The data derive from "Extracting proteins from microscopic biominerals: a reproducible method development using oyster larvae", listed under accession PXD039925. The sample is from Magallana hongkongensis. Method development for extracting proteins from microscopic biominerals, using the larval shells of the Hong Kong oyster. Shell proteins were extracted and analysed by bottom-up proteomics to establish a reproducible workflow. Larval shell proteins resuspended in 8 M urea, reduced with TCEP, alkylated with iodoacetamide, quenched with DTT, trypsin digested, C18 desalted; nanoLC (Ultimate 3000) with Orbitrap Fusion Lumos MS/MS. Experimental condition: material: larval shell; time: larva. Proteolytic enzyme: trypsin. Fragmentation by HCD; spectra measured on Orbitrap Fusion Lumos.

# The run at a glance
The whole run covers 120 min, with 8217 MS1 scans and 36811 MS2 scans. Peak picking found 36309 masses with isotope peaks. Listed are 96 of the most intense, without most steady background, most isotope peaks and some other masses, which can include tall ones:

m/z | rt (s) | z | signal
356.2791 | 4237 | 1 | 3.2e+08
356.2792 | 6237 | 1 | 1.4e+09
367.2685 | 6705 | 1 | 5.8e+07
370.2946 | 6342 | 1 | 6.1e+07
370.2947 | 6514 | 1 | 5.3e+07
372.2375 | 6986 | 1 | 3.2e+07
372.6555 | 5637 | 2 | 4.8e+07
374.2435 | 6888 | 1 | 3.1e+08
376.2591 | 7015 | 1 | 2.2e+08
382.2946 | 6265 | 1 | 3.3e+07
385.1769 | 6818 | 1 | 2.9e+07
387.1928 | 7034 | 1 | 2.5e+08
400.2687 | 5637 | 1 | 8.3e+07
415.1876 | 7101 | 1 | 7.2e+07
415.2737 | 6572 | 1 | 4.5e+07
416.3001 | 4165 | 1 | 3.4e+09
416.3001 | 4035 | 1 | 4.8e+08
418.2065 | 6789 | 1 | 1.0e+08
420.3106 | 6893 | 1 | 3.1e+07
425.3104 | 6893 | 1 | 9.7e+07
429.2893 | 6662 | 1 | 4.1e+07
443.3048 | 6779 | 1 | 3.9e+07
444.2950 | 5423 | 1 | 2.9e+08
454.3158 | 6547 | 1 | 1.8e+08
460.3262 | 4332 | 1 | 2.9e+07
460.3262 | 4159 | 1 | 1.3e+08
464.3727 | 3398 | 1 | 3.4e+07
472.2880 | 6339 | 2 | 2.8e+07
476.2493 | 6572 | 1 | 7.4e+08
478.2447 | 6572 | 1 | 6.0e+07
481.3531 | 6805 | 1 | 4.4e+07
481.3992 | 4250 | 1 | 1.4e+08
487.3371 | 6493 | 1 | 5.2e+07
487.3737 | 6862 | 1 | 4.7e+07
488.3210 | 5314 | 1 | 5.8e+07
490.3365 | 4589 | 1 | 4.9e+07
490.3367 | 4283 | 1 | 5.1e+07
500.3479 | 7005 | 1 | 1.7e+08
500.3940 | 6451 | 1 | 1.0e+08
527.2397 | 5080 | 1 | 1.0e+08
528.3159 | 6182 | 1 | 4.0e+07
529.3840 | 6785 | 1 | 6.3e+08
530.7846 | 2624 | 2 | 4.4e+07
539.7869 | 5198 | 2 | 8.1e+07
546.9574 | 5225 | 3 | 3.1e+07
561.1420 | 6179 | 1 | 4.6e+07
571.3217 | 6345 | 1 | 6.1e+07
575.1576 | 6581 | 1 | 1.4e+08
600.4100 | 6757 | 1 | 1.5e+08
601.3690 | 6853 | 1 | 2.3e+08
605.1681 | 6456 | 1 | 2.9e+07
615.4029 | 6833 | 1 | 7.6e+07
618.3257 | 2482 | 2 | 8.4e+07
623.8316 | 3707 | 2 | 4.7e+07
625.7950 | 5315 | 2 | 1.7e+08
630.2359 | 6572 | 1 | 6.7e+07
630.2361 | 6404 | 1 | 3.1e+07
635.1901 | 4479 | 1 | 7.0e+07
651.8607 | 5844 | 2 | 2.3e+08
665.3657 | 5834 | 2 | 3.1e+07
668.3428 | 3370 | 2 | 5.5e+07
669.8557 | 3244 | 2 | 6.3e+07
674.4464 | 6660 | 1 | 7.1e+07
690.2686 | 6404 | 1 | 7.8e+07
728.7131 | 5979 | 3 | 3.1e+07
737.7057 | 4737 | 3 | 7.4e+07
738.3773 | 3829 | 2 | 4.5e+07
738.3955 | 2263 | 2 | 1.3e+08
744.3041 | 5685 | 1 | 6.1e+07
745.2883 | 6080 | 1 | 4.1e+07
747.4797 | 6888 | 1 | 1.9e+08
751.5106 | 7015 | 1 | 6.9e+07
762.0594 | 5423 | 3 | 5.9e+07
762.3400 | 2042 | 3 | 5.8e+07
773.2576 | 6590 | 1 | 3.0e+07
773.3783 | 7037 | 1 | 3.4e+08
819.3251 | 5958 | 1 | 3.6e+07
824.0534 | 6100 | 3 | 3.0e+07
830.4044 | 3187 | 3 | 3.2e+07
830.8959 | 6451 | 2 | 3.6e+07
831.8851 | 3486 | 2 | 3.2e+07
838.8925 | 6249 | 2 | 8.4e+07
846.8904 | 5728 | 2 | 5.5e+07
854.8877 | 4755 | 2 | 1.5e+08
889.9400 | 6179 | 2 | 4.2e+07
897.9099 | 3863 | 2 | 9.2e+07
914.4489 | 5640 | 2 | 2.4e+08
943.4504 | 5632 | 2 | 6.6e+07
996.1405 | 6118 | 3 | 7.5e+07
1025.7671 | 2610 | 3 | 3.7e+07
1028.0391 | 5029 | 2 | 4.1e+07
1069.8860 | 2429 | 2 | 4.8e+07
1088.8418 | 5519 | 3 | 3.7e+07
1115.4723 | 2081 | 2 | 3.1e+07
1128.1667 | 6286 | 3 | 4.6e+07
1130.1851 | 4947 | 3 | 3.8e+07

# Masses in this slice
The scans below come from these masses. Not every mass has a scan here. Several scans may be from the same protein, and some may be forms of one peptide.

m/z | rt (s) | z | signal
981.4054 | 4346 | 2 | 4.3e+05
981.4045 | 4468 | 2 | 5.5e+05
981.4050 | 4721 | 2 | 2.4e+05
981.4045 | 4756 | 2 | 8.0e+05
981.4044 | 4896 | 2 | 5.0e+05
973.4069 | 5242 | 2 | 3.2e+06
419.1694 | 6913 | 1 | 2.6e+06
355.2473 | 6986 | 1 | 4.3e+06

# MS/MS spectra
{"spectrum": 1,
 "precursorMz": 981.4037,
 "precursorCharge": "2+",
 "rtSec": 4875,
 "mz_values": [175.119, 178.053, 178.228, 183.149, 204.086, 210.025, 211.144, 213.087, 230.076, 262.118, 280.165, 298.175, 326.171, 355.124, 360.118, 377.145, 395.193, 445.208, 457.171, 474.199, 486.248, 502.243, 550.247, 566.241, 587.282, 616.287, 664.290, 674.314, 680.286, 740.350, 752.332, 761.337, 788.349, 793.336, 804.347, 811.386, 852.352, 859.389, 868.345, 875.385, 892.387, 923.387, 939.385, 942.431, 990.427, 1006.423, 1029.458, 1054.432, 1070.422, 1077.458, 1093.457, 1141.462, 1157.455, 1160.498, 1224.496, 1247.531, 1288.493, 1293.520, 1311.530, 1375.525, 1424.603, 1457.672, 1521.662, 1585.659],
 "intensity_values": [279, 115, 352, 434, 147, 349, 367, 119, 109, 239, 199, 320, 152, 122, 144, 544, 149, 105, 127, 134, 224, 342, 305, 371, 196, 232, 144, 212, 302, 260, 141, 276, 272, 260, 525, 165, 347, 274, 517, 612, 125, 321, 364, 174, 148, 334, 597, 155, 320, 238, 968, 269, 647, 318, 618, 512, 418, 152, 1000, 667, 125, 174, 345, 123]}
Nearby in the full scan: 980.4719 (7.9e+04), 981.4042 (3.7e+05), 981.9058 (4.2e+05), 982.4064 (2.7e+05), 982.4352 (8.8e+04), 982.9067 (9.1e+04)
Likeliest peptide: FNDPLSMSMAGMNPM[Oxidation]M[Oxidation]R
ID confidence: uncertain, 55%
Competing matches: FNDPLSMSMAGM[Oxidation]NPMM[Oxidation]R (outside chance, 20%); FNDPLSMSMAGM[Oxidation]NPM[Oxidation]MR (outside chance, 20%)
Positional isomers that this scan does not fully resolve.
Protein: Uncharacterized protein (A0A8W8NVJ3, Magallana gigas)
Fragment matches, taking the likeliest candidate: 1311.53 -> y12-CH4SO; 1093.46 -> y10-CH4SO; 1375.53 -> y12; 1157.46 -> y10; 1224.50 -> y11-CH4SO; 875.39 -> y8-CH4SO; 377.15 -> b3; 804.35 -> y7-CH4SO; 868.35 -> y7; 1288.49 -> y11; 566.24 -> y4; 939.39 -> y8; 1521.66 -> y14-CH4SO; 502.24 -> y4-CH4SO; 1006.42 -> y9-CH4SO; 1070.42 -> y9; 298.18 -> internal PLS; 680.29 -> y5; 175.12 -> y1; 761.34 -> y14-CH4SO 2+; 793.34 -> y14 2+; 262.12 -> b2; 616.29 -> y5-CH4SO; 674.31 -> b6; 280.17 -> internal PLS-H2O; 587.28 -> b5; 326.17 -> internal DPL; 360.12 -> b3-NH3; 474.20 -> b4; 457.17 -> b4-NH3; 892.39 -> b8; 1585.66 -> y14

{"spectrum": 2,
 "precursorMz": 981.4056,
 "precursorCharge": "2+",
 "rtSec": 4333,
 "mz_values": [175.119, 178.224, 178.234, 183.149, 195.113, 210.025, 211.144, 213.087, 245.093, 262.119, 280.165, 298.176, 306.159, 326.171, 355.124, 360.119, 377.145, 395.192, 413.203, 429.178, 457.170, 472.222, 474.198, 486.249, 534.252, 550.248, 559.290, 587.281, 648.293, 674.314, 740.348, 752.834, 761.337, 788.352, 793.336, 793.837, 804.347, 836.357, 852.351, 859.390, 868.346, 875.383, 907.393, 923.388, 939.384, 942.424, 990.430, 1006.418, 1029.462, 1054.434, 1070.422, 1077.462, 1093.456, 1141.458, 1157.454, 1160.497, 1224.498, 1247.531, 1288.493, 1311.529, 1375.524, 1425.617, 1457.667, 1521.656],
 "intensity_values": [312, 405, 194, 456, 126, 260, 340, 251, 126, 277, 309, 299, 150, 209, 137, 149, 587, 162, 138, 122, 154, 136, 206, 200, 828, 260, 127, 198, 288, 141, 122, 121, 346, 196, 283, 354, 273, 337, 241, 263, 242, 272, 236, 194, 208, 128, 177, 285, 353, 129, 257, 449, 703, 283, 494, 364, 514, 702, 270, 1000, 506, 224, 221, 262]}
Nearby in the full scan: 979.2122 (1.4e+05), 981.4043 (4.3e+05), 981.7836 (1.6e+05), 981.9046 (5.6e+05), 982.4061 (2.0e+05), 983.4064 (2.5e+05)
Likeliest peptide: FNDPLSMSM[Oxidation]AGM[Oxidation]NPMMR
ID confidence: probable, 85%
Competing matches: FNDPLSM[Oxidation]SM[Oxidation]AGMNPMMR (outside chance, 5%)
Positional isomers that this scan does not fully resolve.
Protein: Uncharacterized protein (A0A8W8NVJ3, Magallana gigas)
Fragment matches, taking the likeliest candidate: 1311.53 -> y12-CH4SO; 534.25 -> y4; 1093.46 -> y10-CH4SO; 377.15 -> b3; 1224.50 -> y11-CH4SO; 1375.52 -> y12; 1157.45 -> y10; 793.84 -> y14 2+ M+1; 761.34 -> y14-CH4SO 2+; 175.12 -> y1; 280.17 -> internal PLS-H2O; 298.18 -> internal PLS; 648.29 -> y5; 793.34 -> y14 2+; 262.12 -> b2; 1288.49 -> y11; 859.39 -> y8-CH4SO; 1521.66 -> y14-CH4SO; 1070.42 -> y9; 852.35 -> y7; 326.17 -> internal DPL; 474.20 -> b4; 587.28 -> b5; 788.35 -> y7-CH4SO; 923.39 -> y8; 457.17 -> b4-NH3; 306.16 -> y2; 360.12 -> b3-NH3; 674.31 -> b6; 413.20 -> internal DPLS; 559.29 -> a5; 245.09 -> b2-NH3

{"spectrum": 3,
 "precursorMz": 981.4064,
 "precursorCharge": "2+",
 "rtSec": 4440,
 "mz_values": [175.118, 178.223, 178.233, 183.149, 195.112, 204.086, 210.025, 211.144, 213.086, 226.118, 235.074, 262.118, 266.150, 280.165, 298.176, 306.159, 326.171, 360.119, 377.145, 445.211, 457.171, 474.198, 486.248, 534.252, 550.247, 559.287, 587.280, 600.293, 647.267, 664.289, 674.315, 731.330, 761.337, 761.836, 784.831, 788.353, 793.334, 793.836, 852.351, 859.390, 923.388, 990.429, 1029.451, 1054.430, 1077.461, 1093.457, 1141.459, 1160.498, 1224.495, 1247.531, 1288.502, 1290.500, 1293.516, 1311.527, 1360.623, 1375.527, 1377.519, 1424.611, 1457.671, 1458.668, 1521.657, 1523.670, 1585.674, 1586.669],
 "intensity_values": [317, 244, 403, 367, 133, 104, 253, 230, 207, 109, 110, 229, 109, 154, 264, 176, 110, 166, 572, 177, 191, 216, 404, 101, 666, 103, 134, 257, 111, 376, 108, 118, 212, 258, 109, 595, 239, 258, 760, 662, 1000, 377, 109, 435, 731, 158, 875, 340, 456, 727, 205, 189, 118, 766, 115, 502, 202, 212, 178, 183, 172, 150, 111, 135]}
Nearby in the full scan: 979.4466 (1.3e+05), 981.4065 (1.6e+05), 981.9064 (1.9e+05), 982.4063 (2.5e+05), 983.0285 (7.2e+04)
Same precursor as scan 2, but 2 min later. A modification may sit on another residue here, which would move the fragments between the two sites. The peaks in common include scan 2's b6, y1, y2, y7, y8, y11, y12 and y14 2+.
Likeliest peptide: FNDPLSM[Oxidation]SMAGMNPM[Oxidation]MR
ID confidence: probable, 85%
Competing matches: FNDPLSM[Oxidation]SMAGMNPMM[Oxidation]R (outside chance, 15%)
Positional isomers that this scan does not fully resolve.
Protein: Uncharacterized protein (A0A8W8NVJ3, Magallana gigas)
Fragment matches, taking the likeliest candidate: 923.39 -> y8; 1141.46 -> y10; 1311.53 -> y12-CH4SO; 852.35 -> y7; 1077.46 -> y10-CH4SO; 550.25 -> y4; 859.39 -> y8-CH4SO; 788.35 -> y7-CH4SO; 377.15 -> b3; 1375.53 -> y12; 1224.50 -> y11-CH4SO; 1054.43 -> y9; 486.25 -> y4-CH4SO; 990.43 -> y9-CH4SO; 664.29 -> y5; 175.12 -> y1; 298.18 -> internal PLS; 761.84 -> y14-CH4SO 2+ M+1; 793.84 -> y14 2+ M+1; 600.29 -> y5-CH4SO; 793.33 -> y14 2+; 262.12 -> b2; 474.20 -> b4; 761.34 -> y14-CH4SO 2+; 1424.61 -> y13-CH4SO; 1288.50 -> y11; 457.17 -> b4-NH3; 445.21 -> internal PLSM[Oxidation]; 306.16 -> y2; 1521.66 -> y14-CH4SO; 360.12 -> b3-NH3; 280.17 -> internal PLS-H2O; 1586.67 -> y14 M+1; 587.28 -> b5; 731.33 -> y6-CH4SO; 647.27 -> y5-NH3; 1585.67 -> y14; 326.17 -> internal DPL; 674.32 -> b6; 559.29 -> a5

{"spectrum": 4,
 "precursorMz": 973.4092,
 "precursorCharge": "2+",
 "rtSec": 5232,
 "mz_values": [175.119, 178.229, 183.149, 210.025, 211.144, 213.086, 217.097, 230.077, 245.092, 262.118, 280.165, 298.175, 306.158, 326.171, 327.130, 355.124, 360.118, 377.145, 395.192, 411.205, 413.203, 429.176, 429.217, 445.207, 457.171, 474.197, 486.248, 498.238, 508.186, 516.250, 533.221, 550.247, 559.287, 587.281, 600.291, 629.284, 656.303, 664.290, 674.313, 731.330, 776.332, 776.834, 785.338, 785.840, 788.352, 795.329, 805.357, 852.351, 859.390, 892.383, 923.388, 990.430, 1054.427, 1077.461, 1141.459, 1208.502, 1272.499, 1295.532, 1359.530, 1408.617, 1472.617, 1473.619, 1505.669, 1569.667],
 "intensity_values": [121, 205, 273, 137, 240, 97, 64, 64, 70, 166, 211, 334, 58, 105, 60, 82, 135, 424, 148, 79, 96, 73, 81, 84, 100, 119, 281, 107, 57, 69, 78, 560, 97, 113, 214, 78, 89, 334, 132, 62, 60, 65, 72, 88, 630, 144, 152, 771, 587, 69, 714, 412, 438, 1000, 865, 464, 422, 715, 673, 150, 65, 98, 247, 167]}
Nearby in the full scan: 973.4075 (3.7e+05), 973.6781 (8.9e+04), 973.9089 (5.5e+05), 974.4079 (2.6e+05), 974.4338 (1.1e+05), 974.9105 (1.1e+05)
Against scan 2, the neutral mass is about 15.99 Da lighter. Recurring here: that scan's b3, b4, b5, b6, y1, y2, y7 and y8. Moved by the same mass, divided by the ion's charge: that scan's y9 to 1054.43, y10 to 1141.46, y11 to 1272.50, y12 to 1359.53, y14 2+ to 785.34.
Likeliest peptide: FNDPLSMSMAGMNPM[Oxidation]MR
ID confidence: favoured, 75%
Competing matches: FNDPLSMSMAGMNPMM[Oxidation]R (outside chance, 20%)
Positional isomers that this scan does not fully resolve.
Protein: Uncharacterized protein (A0A8W8NVJ3, Magallana gigas)
Fragment matches, taking the likeliest candidate: 1077.46 -> y10-CH4SO; 1141.46 -> y10; 852.35 -> y7; 1295.53 -> y12-CH4SO; 923.39 -> y8; 1359.53 -> y12; 788.35 -> y7-CH4SO; 859.39 -> y8-CH4SO; 550.25 -> y4; 1208.50 -> y11-CH4SO; 1054.43 -> y9; 377.15 -> b3; 1272.50 -> y11; 990.43 -> y9-CH4SO; 298.18 -> internal PLS; 664.29 -> y5; 486.25 -> y4-CH4SO; 183.15 -> internal PL-CO; 1505.67 -> y14-CH4SO; 211.14 -> internal PL; 600.29 -> y5-CH4SO; 280.17 -> internal PLS-H2O; 1569.67 -> y14; 262.12 -> b2; 805.36 -> b7; 1408.62 -> y13-CH4SO; 795.33 -> y6; 360.12 -> b3-NH3; 674.31 -> b6; 175.12 -> y1; 474.20 -> b4; 587.28 -> b5; 326.17 -> internal DPL; 457.17 -> b4-NH3; 1473.62 -> y13 M+1; 559.29 -> a5; 213.09 -> internal DP; 413.20 -> internal DPLS; 656.30 -> b6-H2O; 785.84 -> y14 2+ M+1; 429.22 -> internal PLSM; 533.22 -> y4-NH3; 785.34 -> y14 2+; 245.09 -> b2-NH3; 516.25 -> internal PLSMS; 892.38 -> b8; 1472.62 -> y13; 776.83 -> y14-H2O 2+ M+1; 230.08 -> internal ND; 731.33 -> y6-CH4SO; 776.33 -> y14-H2O 2+; 327.13 -> internal NDP; 306.16 -> y2

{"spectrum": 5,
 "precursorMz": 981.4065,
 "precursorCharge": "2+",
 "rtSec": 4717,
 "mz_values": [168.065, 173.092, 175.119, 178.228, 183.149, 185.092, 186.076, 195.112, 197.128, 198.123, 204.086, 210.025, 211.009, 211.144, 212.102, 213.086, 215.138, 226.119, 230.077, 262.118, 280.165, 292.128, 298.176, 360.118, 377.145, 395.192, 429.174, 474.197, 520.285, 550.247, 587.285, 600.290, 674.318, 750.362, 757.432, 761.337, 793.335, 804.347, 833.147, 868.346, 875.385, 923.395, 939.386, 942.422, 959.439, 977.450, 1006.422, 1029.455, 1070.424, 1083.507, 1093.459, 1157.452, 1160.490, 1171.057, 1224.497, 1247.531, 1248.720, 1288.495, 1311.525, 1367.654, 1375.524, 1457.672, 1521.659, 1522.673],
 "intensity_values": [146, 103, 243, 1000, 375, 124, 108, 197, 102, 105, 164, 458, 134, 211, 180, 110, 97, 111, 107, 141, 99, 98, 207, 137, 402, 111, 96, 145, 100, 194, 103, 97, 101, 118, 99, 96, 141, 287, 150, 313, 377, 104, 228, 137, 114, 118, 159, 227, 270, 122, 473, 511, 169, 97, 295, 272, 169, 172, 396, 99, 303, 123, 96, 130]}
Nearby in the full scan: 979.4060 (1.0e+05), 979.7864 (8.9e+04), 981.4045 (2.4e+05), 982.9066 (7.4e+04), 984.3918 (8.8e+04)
The same precursor as scan 3, but 5 min later. A modification may sit on another residue here, which would move the fragments between the two sites. Recurring here: that scan's b4, b5, b6, y1, y4, y11, y12 and y14 2+.
Likeliest peptide: FNDPLSMSMAGM[Oxidation]NPM[Oxidation]MR
ID confidence: uncertain, 50%
Competing matches: FNDPLSMSMAGM[Oxidation]NPMM[Oxidation]R (uncertain, 50%)
Positional isomers that this scan does not fully resolve.
Protein: Uncharacterized protein (A0A8W8NVJ3, Magallana gigas)
Fragment matches, taking the likeliest candidate: 1157.45 -> y10; 1093.46 -> y10-CH4SO; 377.15 -> b3; 1311.53 -> y12-CH4SO; 875.39 -> y8-CH4SO; 868.35 -> y7; 1375.52 -> y12; 1224.50 -> y11-CH4SO; 804.35 -> y7-CH4SO; 1070.42 -> y9; 175.12 -> y1; 939.39 -> y8; 298.18 -> internal PLS; 550.25 -> y4; 1288.50 -> y11; 1006.42 -> y9-CH4SO; 474.20 -> b4; 793.34 -> y14 2+; 262.12 -> b2; 360.12 -> b3-NH3; 1522.67 -> y14-CH4SO M+1; 587.29 -> b5; 674.32 -> b6; 280.17 -> internal PLS-H2O; 600.29 -> y5-CH4SO; 1521.66 -> y14-CH4SO; 761.34 -> y14-CH4SO 2+

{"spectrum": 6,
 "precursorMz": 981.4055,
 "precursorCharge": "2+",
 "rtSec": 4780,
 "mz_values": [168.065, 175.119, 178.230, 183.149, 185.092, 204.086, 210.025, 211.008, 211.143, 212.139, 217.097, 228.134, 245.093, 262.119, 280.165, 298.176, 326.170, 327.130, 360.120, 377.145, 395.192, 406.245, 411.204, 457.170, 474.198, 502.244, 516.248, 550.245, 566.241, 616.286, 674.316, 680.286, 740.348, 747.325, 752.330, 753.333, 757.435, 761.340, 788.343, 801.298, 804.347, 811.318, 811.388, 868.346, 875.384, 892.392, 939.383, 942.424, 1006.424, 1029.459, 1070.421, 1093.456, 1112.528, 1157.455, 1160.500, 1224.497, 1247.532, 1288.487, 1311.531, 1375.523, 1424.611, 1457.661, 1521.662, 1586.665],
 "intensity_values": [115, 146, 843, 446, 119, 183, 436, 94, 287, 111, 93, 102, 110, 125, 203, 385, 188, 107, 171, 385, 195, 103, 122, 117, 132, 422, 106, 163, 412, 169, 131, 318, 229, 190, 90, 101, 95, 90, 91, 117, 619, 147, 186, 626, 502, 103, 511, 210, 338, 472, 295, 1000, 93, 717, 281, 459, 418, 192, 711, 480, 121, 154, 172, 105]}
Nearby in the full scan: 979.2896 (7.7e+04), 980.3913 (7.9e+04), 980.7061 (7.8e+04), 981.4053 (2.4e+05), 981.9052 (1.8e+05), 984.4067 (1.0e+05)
The same precursor as scan 2, but 7 min later. A modification may sit on another residue here, which would move the fragments between the two sites. Shared peaks include scan 2's b3, b4, b6, y1, y9, y10, y11 and y12.
Likeliest peptide: FNDPLSMSMAGMNPM[Oxidation]M[Oxidation]R
ID confidence: probable, 95%
Competing matches: none
Protein: Uncharacterized protein (A0A8W8NVJ3, Magallana gigas)
Fragment matches: 1093.46 -> y10-CH4SO; 1157.46 -> y10; 1311.53 -> y12-CH4SO; 868.35 -> y7; 804.35 -> y7-CH4SO; 939.38 -> y8; 875.38 -> y8-CH4SO; 1375.52 -> y12; 1224.50 -> y11-CH4SO; 502.24 -> y4-CH4SO; 566.24 -> y4; 298.18 -> internal PLS; 377.15 -> b3; 1006.42 -> y9-CH4SO; 680.29 -> y5; 1070.42 -> y9; 280.17 -> internal PLS-H2O; 1288.49 -> y11; 747.33 -> y6-CH4SO; 326.17 -> internal DPL; 1521.66 -> y14-CH4SO; 360.12 -> b3-NH3; 616.29 -> y5-CH4SO; 811.32 -> y6; 175.12 -> y1; 474.20 -> b4; 674.32 -> b6; 262.12 -> b2; 1424.61 -> y13-CH4SO; 457.17 -> b4-NH3; 245.09 -> b2-NH3; 327.13 -> internal NDP; 516.25 -> internal PLSMS; 892.39 -> b8

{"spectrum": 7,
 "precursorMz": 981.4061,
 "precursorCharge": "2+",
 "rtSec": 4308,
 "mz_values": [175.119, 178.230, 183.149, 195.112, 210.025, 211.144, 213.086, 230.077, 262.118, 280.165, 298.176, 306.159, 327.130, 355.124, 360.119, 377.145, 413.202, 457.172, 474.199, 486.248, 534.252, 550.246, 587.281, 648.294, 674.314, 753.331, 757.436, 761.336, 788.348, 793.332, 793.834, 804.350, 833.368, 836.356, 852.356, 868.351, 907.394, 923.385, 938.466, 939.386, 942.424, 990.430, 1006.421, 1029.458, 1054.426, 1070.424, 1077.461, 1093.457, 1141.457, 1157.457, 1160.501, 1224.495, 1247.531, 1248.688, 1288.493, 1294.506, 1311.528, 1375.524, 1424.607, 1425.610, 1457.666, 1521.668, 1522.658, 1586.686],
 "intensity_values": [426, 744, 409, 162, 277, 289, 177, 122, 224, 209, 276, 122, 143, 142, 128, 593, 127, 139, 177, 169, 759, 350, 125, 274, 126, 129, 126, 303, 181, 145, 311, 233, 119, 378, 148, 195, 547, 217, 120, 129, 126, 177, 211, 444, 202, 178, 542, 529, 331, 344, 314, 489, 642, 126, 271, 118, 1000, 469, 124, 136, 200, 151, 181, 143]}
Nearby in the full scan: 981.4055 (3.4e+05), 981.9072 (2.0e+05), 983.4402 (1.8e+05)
Same precursor as scan 3, but 2 min earlier. A modification may sit on another residue here, which would move the fragments between the two sites. Recurring here: scan 3's b6, y1, y2, y9, y10, y11, y12 and y14 2+.
Likeliest peptide: FNDPLSM[Oxidation]SM[Oxidation]AGMNPMMR
ID confidence: probable, 90%
Competing matches: FNDPLSMSM[Oxidation]AGM[Oxidation]NPMMR (outside chance, 5%)
Positional isomers that this scan does not fully resolve.
Protein: Uncharacterized protein (A0A8W8NVJ3, Magallana gigas)
Fragment matches, taking the likeliest candidate: 1311.53 -> y12-CH4SO; 534.25 -> y4; 377.15 -> b3; 907.39 -> y8; 1077.46 -> y10-CH4SO; 1224.50 -> y11-CH4SO; 1375.52 -> y12; 175.12 -> y1; 836.36 -> y7; 1141.46 -> y10; 761.34 -> y14-CH4SO 2+; 298.18 -> internal PLS; 648.29 -> y5; 1288.49 -> y11; 262.12 -> b2; 280.17 -> internal PLS-H2O; 1054.43 -> y9; 990.43 -> y9-CH4SO; 474.20 -> b4; 1521.67 -> y14-CH4SO; 793.33 -> y14 2+; 327.13 -> internal NDP; 457.17 -> b4-NH3; 1425.61 -> y13-CH4SO M+1; 360.12 -> b3-NH3; 413.20 -> internal DPLS; 674.31 -> b6; 587.28 -> b5; 1424.61 -> y13-CH4SO; 306.16 -> y2

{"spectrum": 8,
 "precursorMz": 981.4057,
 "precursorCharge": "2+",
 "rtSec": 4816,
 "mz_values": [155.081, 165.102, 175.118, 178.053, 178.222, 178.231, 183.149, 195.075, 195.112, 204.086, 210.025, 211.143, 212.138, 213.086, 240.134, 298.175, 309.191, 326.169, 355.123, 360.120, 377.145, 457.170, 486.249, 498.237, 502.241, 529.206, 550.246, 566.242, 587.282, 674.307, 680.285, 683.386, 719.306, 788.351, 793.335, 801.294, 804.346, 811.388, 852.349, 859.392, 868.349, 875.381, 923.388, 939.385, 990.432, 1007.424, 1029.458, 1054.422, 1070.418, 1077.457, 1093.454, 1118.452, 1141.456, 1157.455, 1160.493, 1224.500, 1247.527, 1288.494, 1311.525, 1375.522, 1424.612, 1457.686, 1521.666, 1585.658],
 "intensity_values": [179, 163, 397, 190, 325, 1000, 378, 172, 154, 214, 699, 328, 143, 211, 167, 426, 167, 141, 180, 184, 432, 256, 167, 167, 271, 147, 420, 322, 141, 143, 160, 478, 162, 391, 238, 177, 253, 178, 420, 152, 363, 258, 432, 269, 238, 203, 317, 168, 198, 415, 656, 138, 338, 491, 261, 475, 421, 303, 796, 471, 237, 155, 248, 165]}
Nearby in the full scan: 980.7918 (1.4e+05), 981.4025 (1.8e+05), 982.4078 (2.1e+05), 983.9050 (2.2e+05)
Likeliest peptide: FNDPLSMSM[Oxidation]AGMNPMM[Oxidation]R
ID confidence: outside chance, 35%
Competing matches: FNDPLSMSM[Oxidation]AGMNPM[Oxidation]MR (outside chance, 30%); FNDPLSMSMAGMNPM[Oxidation]M[Oxidation]R (outside chance, 15%)
Positional isomers that this scan does not fully resolve.
Protein: Uncharacterized protein (A0A8W8NVJ3, Magallana gigas), if the peptide is right
Fragment matches, taking the likeliest candidate: 1311.53 -> y12-CH4SO; 1093.45 -> y10-CH4SO; 1157.46 -> y10; 1224.50 -> y11-CH4SO; 1375.52 -> y12; 923.39 -> y8; 377.15 -> b3; 298.18 -> internal PLS; 550.25 -> y4; 852.35 -> y7; 175.12 -> y1; 788.35 -> y7-CH4SO; 1288.49 -> y11; 457.17 -> b4-NH3; 1521.67 -> y14-CH4SO; 793.34 -> y14 2+; 1424.61 -> y13-CH4SO; 1070.42 -> y9; 360.12 -> b3-NH3; 486.25 -> y4-CH4SO; 1585.66 -> y14; 859.39 -> y8-CH4SO; 674.31 -> b6; 326.17 -> internal DPL; 587.28 -> b5

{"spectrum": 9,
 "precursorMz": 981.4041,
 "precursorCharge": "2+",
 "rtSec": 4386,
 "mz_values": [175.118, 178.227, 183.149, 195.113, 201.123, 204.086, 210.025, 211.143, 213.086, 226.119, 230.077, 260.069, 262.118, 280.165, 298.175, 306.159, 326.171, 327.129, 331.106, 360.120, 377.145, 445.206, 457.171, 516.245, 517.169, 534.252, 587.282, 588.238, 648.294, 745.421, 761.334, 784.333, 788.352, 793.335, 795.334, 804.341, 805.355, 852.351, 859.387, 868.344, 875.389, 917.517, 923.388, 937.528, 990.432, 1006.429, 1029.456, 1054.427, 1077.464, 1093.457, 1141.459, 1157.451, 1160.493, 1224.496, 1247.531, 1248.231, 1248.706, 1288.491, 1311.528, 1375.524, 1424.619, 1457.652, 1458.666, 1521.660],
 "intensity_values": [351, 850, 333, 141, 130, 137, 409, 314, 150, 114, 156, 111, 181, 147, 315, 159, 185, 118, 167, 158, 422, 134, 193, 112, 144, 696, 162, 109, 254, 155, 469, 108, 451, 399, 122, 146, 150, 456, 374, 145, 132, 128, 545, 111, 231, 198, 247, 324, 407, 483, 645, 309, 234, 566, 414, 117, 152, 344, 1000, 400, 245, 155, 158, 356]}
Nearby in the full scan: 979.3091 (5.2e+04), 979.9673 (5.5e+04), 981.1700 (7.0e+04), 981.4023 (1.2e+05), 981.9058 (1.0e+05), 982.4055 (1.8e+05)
The same precursor as scan 6, but 7 min earlier. A modification may sit on another residue here, which would move the fragments between the two sites. Shared peaks include scan 6's b2, b3, y1, y11 and y12.
Likeliest peptide: FNDPLSM[Oxidation]SMAGM[Oxidation]NPMMR
ID confidence: probable, 95%
Competing matches: none
Protein: Uncharacterized protein (A0A8W8NVJ3, Magallana gigas)
Fragment matches: 1311.53 -> y12-CH4SO; 534.25 -> y4; 1141.46 -> y10; 1224.50 -> y11-CH4SO; 923.39 -> y8; 761.33 -> y14-CH4SO 2+; 852.35 -> y7; 788.35 -> y7-CH4SO; 377.15 -> b3; 1077.46 -> y10-CH4SO; 1375.52 -> y12; 793.34 -> y14 2+; 859.39 -> y8-CH4SO; 1521.66 -> y14-CH4SO; 175.12 -> y1; 1288.49 -> y11; 1054.43 -> y9; 298.18 -> internal PLS; 648.29 -> y5; 1424.62 -> y13-CH4SO; 990.43 -> y9-CH4SO; 457.17 -> b4-NH3; 326.17 -> internal DPL; 262.12 -> b2; 587.28 -> b5; 306.16 -> y2; 360.12 -> b3-NH3; 280.17 -> internal PLS-H2O; 795.33 -> y6; 327.13 -> internal NDP; 784.33 -> y14-H2O 2+

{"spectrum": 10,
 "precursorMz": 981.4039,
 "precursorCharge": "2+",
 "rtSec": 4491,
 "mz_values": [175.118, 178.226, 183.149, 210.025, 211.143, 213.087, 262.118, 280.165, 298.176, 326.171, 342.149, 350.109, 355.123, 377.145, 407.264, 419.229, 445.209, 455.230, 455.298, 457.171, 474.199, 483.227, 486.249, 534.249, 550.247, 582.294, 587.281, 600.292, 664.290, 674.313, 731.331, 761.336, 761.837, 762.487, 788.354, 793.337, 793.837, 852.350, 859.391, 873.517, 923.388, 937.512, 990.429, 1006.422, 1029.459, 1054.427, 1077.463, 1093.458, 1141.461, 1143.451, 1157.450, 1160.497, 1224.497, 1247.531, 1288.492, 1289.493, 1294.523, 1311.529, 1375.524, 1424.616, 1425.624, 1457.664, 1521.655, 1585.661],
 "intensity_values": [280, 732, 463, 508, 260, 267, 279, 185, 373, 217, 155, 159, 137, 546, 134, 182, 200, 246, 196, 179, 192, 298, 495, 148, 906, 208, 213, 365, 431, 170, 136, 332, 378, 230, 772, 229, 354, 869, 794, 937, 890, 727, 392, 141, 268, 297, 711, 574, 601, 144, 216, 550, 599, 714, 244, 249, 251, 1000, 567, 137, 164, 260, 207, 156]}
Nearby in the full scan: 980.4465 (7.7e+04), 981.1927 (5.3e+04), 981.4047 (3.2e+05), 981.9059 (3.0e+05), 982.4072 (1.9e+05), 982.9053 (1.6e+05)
Likeliest peptide: FNDPLSM[Oxidation]SMAGMNPMM[Oxidation]R
ID confidence: uncertain, 50%
Competing matches: FNDPLSM[Oxidation]SMAGMNPM[Oxidation]MR (uncertain, 45%)
Positional isomers that this scan does not fully resolve.
Protein: Uncharacterized protein (A0A8W8NVJ3, Magallana gigas)
Fragment matches, taking the likeliest candidate: 1311.53 -> y12-CH4SO; 550.25 -> y4; 923.39 -> y8; 852.35 -> y7; 859.39 -> y8-CH4SO; 788.35 -> y7-CH4SO; 1077.46 -> y10-CH4SO; 1141.46 -> y10; 1224.50 -> y11-CH4SO; 1375.52 -> y12; 377.15 -> b3; 486.25 -> y4-CH4SO; 664.29 -> y5; 990.43 -> y9-CH4SO; 761.84 -> y14-CH4SO 2+ M+1; 298.18 -> internal PLS; 600.29 -> y5-CH4SO; 793.84 -> y14 2+ M+1; 761.34 -> y14-CH4SO 2+; 1054.43 -> y9; 175.12 -> y1; 262.12 -> b2; 1289.49 -> y11 M+1; 1288.49 -> y11; 793.34 -> y14 2+; 326.17 -> internal DPL; 587.28 -> b5; 445.21 -> internal PLSM[Oxidation]; 474.20 -> b4; 280.17 -> internal PLS-H2O; 457.17 -> b4-NH3; 674.31 -> b6; 1425.62 -> y13-CH4SO M+1; 1585.66 -> y14; 1424.62 -> y13-CH4SO; 731.33 -> y6-CH4SO

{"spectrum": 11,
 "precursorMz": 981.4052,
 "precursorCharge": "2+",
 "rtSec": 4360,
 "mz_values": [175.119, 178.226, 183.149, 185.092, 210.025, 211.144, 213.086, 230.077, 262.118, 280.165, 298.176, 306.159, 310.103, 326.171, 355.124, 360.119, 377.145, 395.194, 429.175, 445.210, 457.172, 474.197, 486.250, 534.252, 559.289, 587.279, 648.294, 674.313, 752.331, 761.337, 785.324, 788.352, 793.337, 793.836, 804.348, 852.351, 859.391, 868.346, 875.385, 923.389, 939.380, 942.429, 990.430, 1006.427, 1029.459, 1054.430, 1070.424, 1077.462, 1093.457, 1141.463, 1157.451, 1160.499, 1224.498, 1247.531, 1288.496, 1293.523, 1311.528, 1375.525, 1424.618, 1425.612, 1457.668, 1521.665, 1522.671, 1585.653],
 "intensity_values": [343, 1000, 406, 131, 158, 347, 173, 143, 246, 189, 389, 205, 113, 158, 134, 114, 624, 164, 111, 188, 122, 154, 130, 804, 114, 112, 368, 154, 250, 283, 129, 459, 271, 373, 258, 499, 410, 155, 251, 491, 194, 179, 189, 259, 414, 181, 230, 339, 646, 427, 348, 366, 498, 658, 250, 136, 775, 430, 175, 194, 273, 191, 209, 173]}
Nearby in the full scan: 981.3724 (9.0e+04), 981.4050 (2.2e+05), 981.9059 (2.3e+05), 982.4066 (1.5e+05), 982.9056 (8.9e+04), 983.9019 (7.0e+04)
The same precursor as scan 6, but 7 min earlier. A modification may sit on another residue here, which would move the fragments between the two sites. Shared peaks include that scan's b2, b3, b4, b6, y1, y11 and y12.
Likeliest peptide: FNDPLSM[Oxidation]SMAGM[Oxidation]NPMMR
ID confidence: favoured, 70%
Competing matches: FNDPLSMSM[Oxidation]AGM[Oxidation]NPMMR (outside chance, 30%)
Positional isomers that this scan does not fully resolve.
Protein: Uncharacterized protein (A0A8W8NVJ3, Magallana gigas)
Fragment matches, taking the likeliest candidate: 534.25 -> y4; 1311.53 -> y12-CH4SO; 377.15 -> b3; 852.35 -> y7; 1224.50 -> y11-CH4SO; 923.39 -> y8; 788.35 -> y7-CH4SO; 1375.53 -> y12; 1141.46 -> y10; 859.39 -> y8-CH4SO; 298.18 -> internal PLS; 793.84 -> y14 2+ M+1; 648.29 -> y5; 175.12 -> y1; 1077.46 -> y10-CH4SO; 761.34 -> y14-CH4SO 2+; 793.34 -> y14 2+; 1288.50 -> y11; 262.12 -> b2; 1522.67 -> y14-CH4SO M+1; 306.16 -> y2; 1425.61 -> y13-CH4SO M+1; 1521.67 -> y14-CH4SO; 280.17 -> internal PLS-H2O; 990.43 -> y9-CH4SO; 445.21 -> internal PLSM[Oxidation]; 1054.43 -> y9; 1424.62 -> y13-CH4SO; 1585.65 -> y14; 326.17 -> internal DPL; 474.20 -> b4; 674.31 -> b6; 457.17 -> b4-NH3; 559.29 -> a5; 360.12 -> b3-NH3; 587.28 -> b5

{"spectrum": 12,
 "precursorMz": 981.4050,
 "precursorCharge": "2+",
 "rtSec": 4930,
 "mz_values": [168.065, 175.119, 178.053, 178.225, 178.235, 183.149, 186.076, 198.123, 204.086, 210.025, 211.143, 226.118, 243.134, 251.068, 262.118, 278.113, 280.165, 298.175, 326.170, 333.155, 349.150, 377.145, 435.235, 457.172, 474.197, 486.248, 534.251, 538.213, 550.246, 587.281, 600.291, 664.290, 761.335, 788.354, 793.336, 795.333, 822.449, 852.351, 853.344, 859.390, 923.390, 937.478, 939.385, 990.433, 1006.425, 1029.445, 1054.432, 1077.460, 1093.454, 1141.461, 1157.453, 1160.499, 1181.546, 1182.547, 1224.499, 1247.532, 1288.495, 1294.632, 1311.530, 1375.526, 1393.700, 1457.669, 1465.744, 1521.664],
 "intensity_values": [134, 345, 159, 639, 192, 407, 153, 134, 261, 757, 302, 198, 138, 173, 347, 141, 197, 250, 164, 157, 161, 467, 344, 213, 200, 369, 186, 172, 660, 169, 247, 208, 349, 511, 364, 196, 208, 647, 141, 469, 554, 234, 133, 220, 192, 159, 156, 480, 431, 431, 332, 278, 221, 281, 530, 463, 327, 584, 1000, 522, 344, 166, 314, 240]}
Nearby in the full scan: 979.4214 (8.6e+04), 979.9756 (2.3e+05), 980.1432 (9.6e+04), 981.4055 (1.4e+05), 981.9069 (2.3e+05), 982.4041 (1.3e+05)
Likeliest peptide: FNDPLSM[Oxidation]SMAGMNPMM[Oxidation]R
ID confidence: uncertain, 50%
Competing matches: FNDPLSM[Oxidation]SMAGMNPM[Oxidation]MR (uncertain, 45%)
Positional isomers that this scan does not fully resolve.
Protein: Uncharacterized protein (A0A8W8NVJ3, Magallana gigas)
Fragment matches, taking the likeliest candidate: 1311.53 -> y12-CH4SO; 550.25 -> y4; 852.35 -> y7; 923.39 -> y8; 1224.50 -> y11-CH4SO; 1375.53 -> y12; 788.35 -> y7-CH4SO; 1077.46 -> y10-CH4SO; 859.39 -> y8-CH4SO; 377.15 -> b3; 1141.46 -> y10; 486.25 -> y4-CH4SO; 793.34 -> y14 2+; 761.34 -> y14-CH4SO 2+; 262.12 -> b2; 175.12 -> y1; 1288.50 -> y11; 298.18 -> internal PLS; 600.29 -> y5-CH4SO; 1521.66 -> y14-CH4SO; 990.43 -> y9-CH4SO; 457.17 -> b4-NH3; 664.29 -> y5; 474.20 -> b4; 280.17 -> internal PLS-H2O; 795.33 -> y6; 587.28 -> b5; 326.17 -> internal DPL; 349.15 -> a3; 1054.43 -> y9

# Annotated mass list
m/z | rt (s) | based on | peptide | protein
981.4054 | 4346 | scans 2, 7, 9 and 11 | FNDPLSM[Oxidation]SMAGM[Oxidation]NPMMR | Uncharacterized protein (A0A8W8NVJ3)
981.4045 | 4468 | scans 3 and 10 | FNDPLSM[Oxidation]SMAGMNPM[Oxidation]MR (site uncertain) | Uncharacterized protein (A0A8W8NVJ3)
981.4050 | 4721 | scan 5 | FNDPLSMSMAGM[Oxidation]NPM[Oxidation]MR (site uncertain) | Uncharacterized protein (A0A8W8NVJ3)
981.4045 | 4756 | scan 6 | FNDPLSMSMAGMNPM[Oxidation]M[Oxidation]R | Uncharacterized protein (A0A8W8NVJ3)
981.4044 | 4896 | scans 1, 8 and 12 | FNDPLSMSMAGMNPM[Oxidation]M[Oxidation]R (site uncertain) | Uncharacterized protein (A0A8W8NVJ3)
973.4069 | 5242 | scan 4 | FNDPLSMSMAGMNPM[Oxidation]MR (site uncertain) | Uncharacterized protein (A0A8W8NVJ3)
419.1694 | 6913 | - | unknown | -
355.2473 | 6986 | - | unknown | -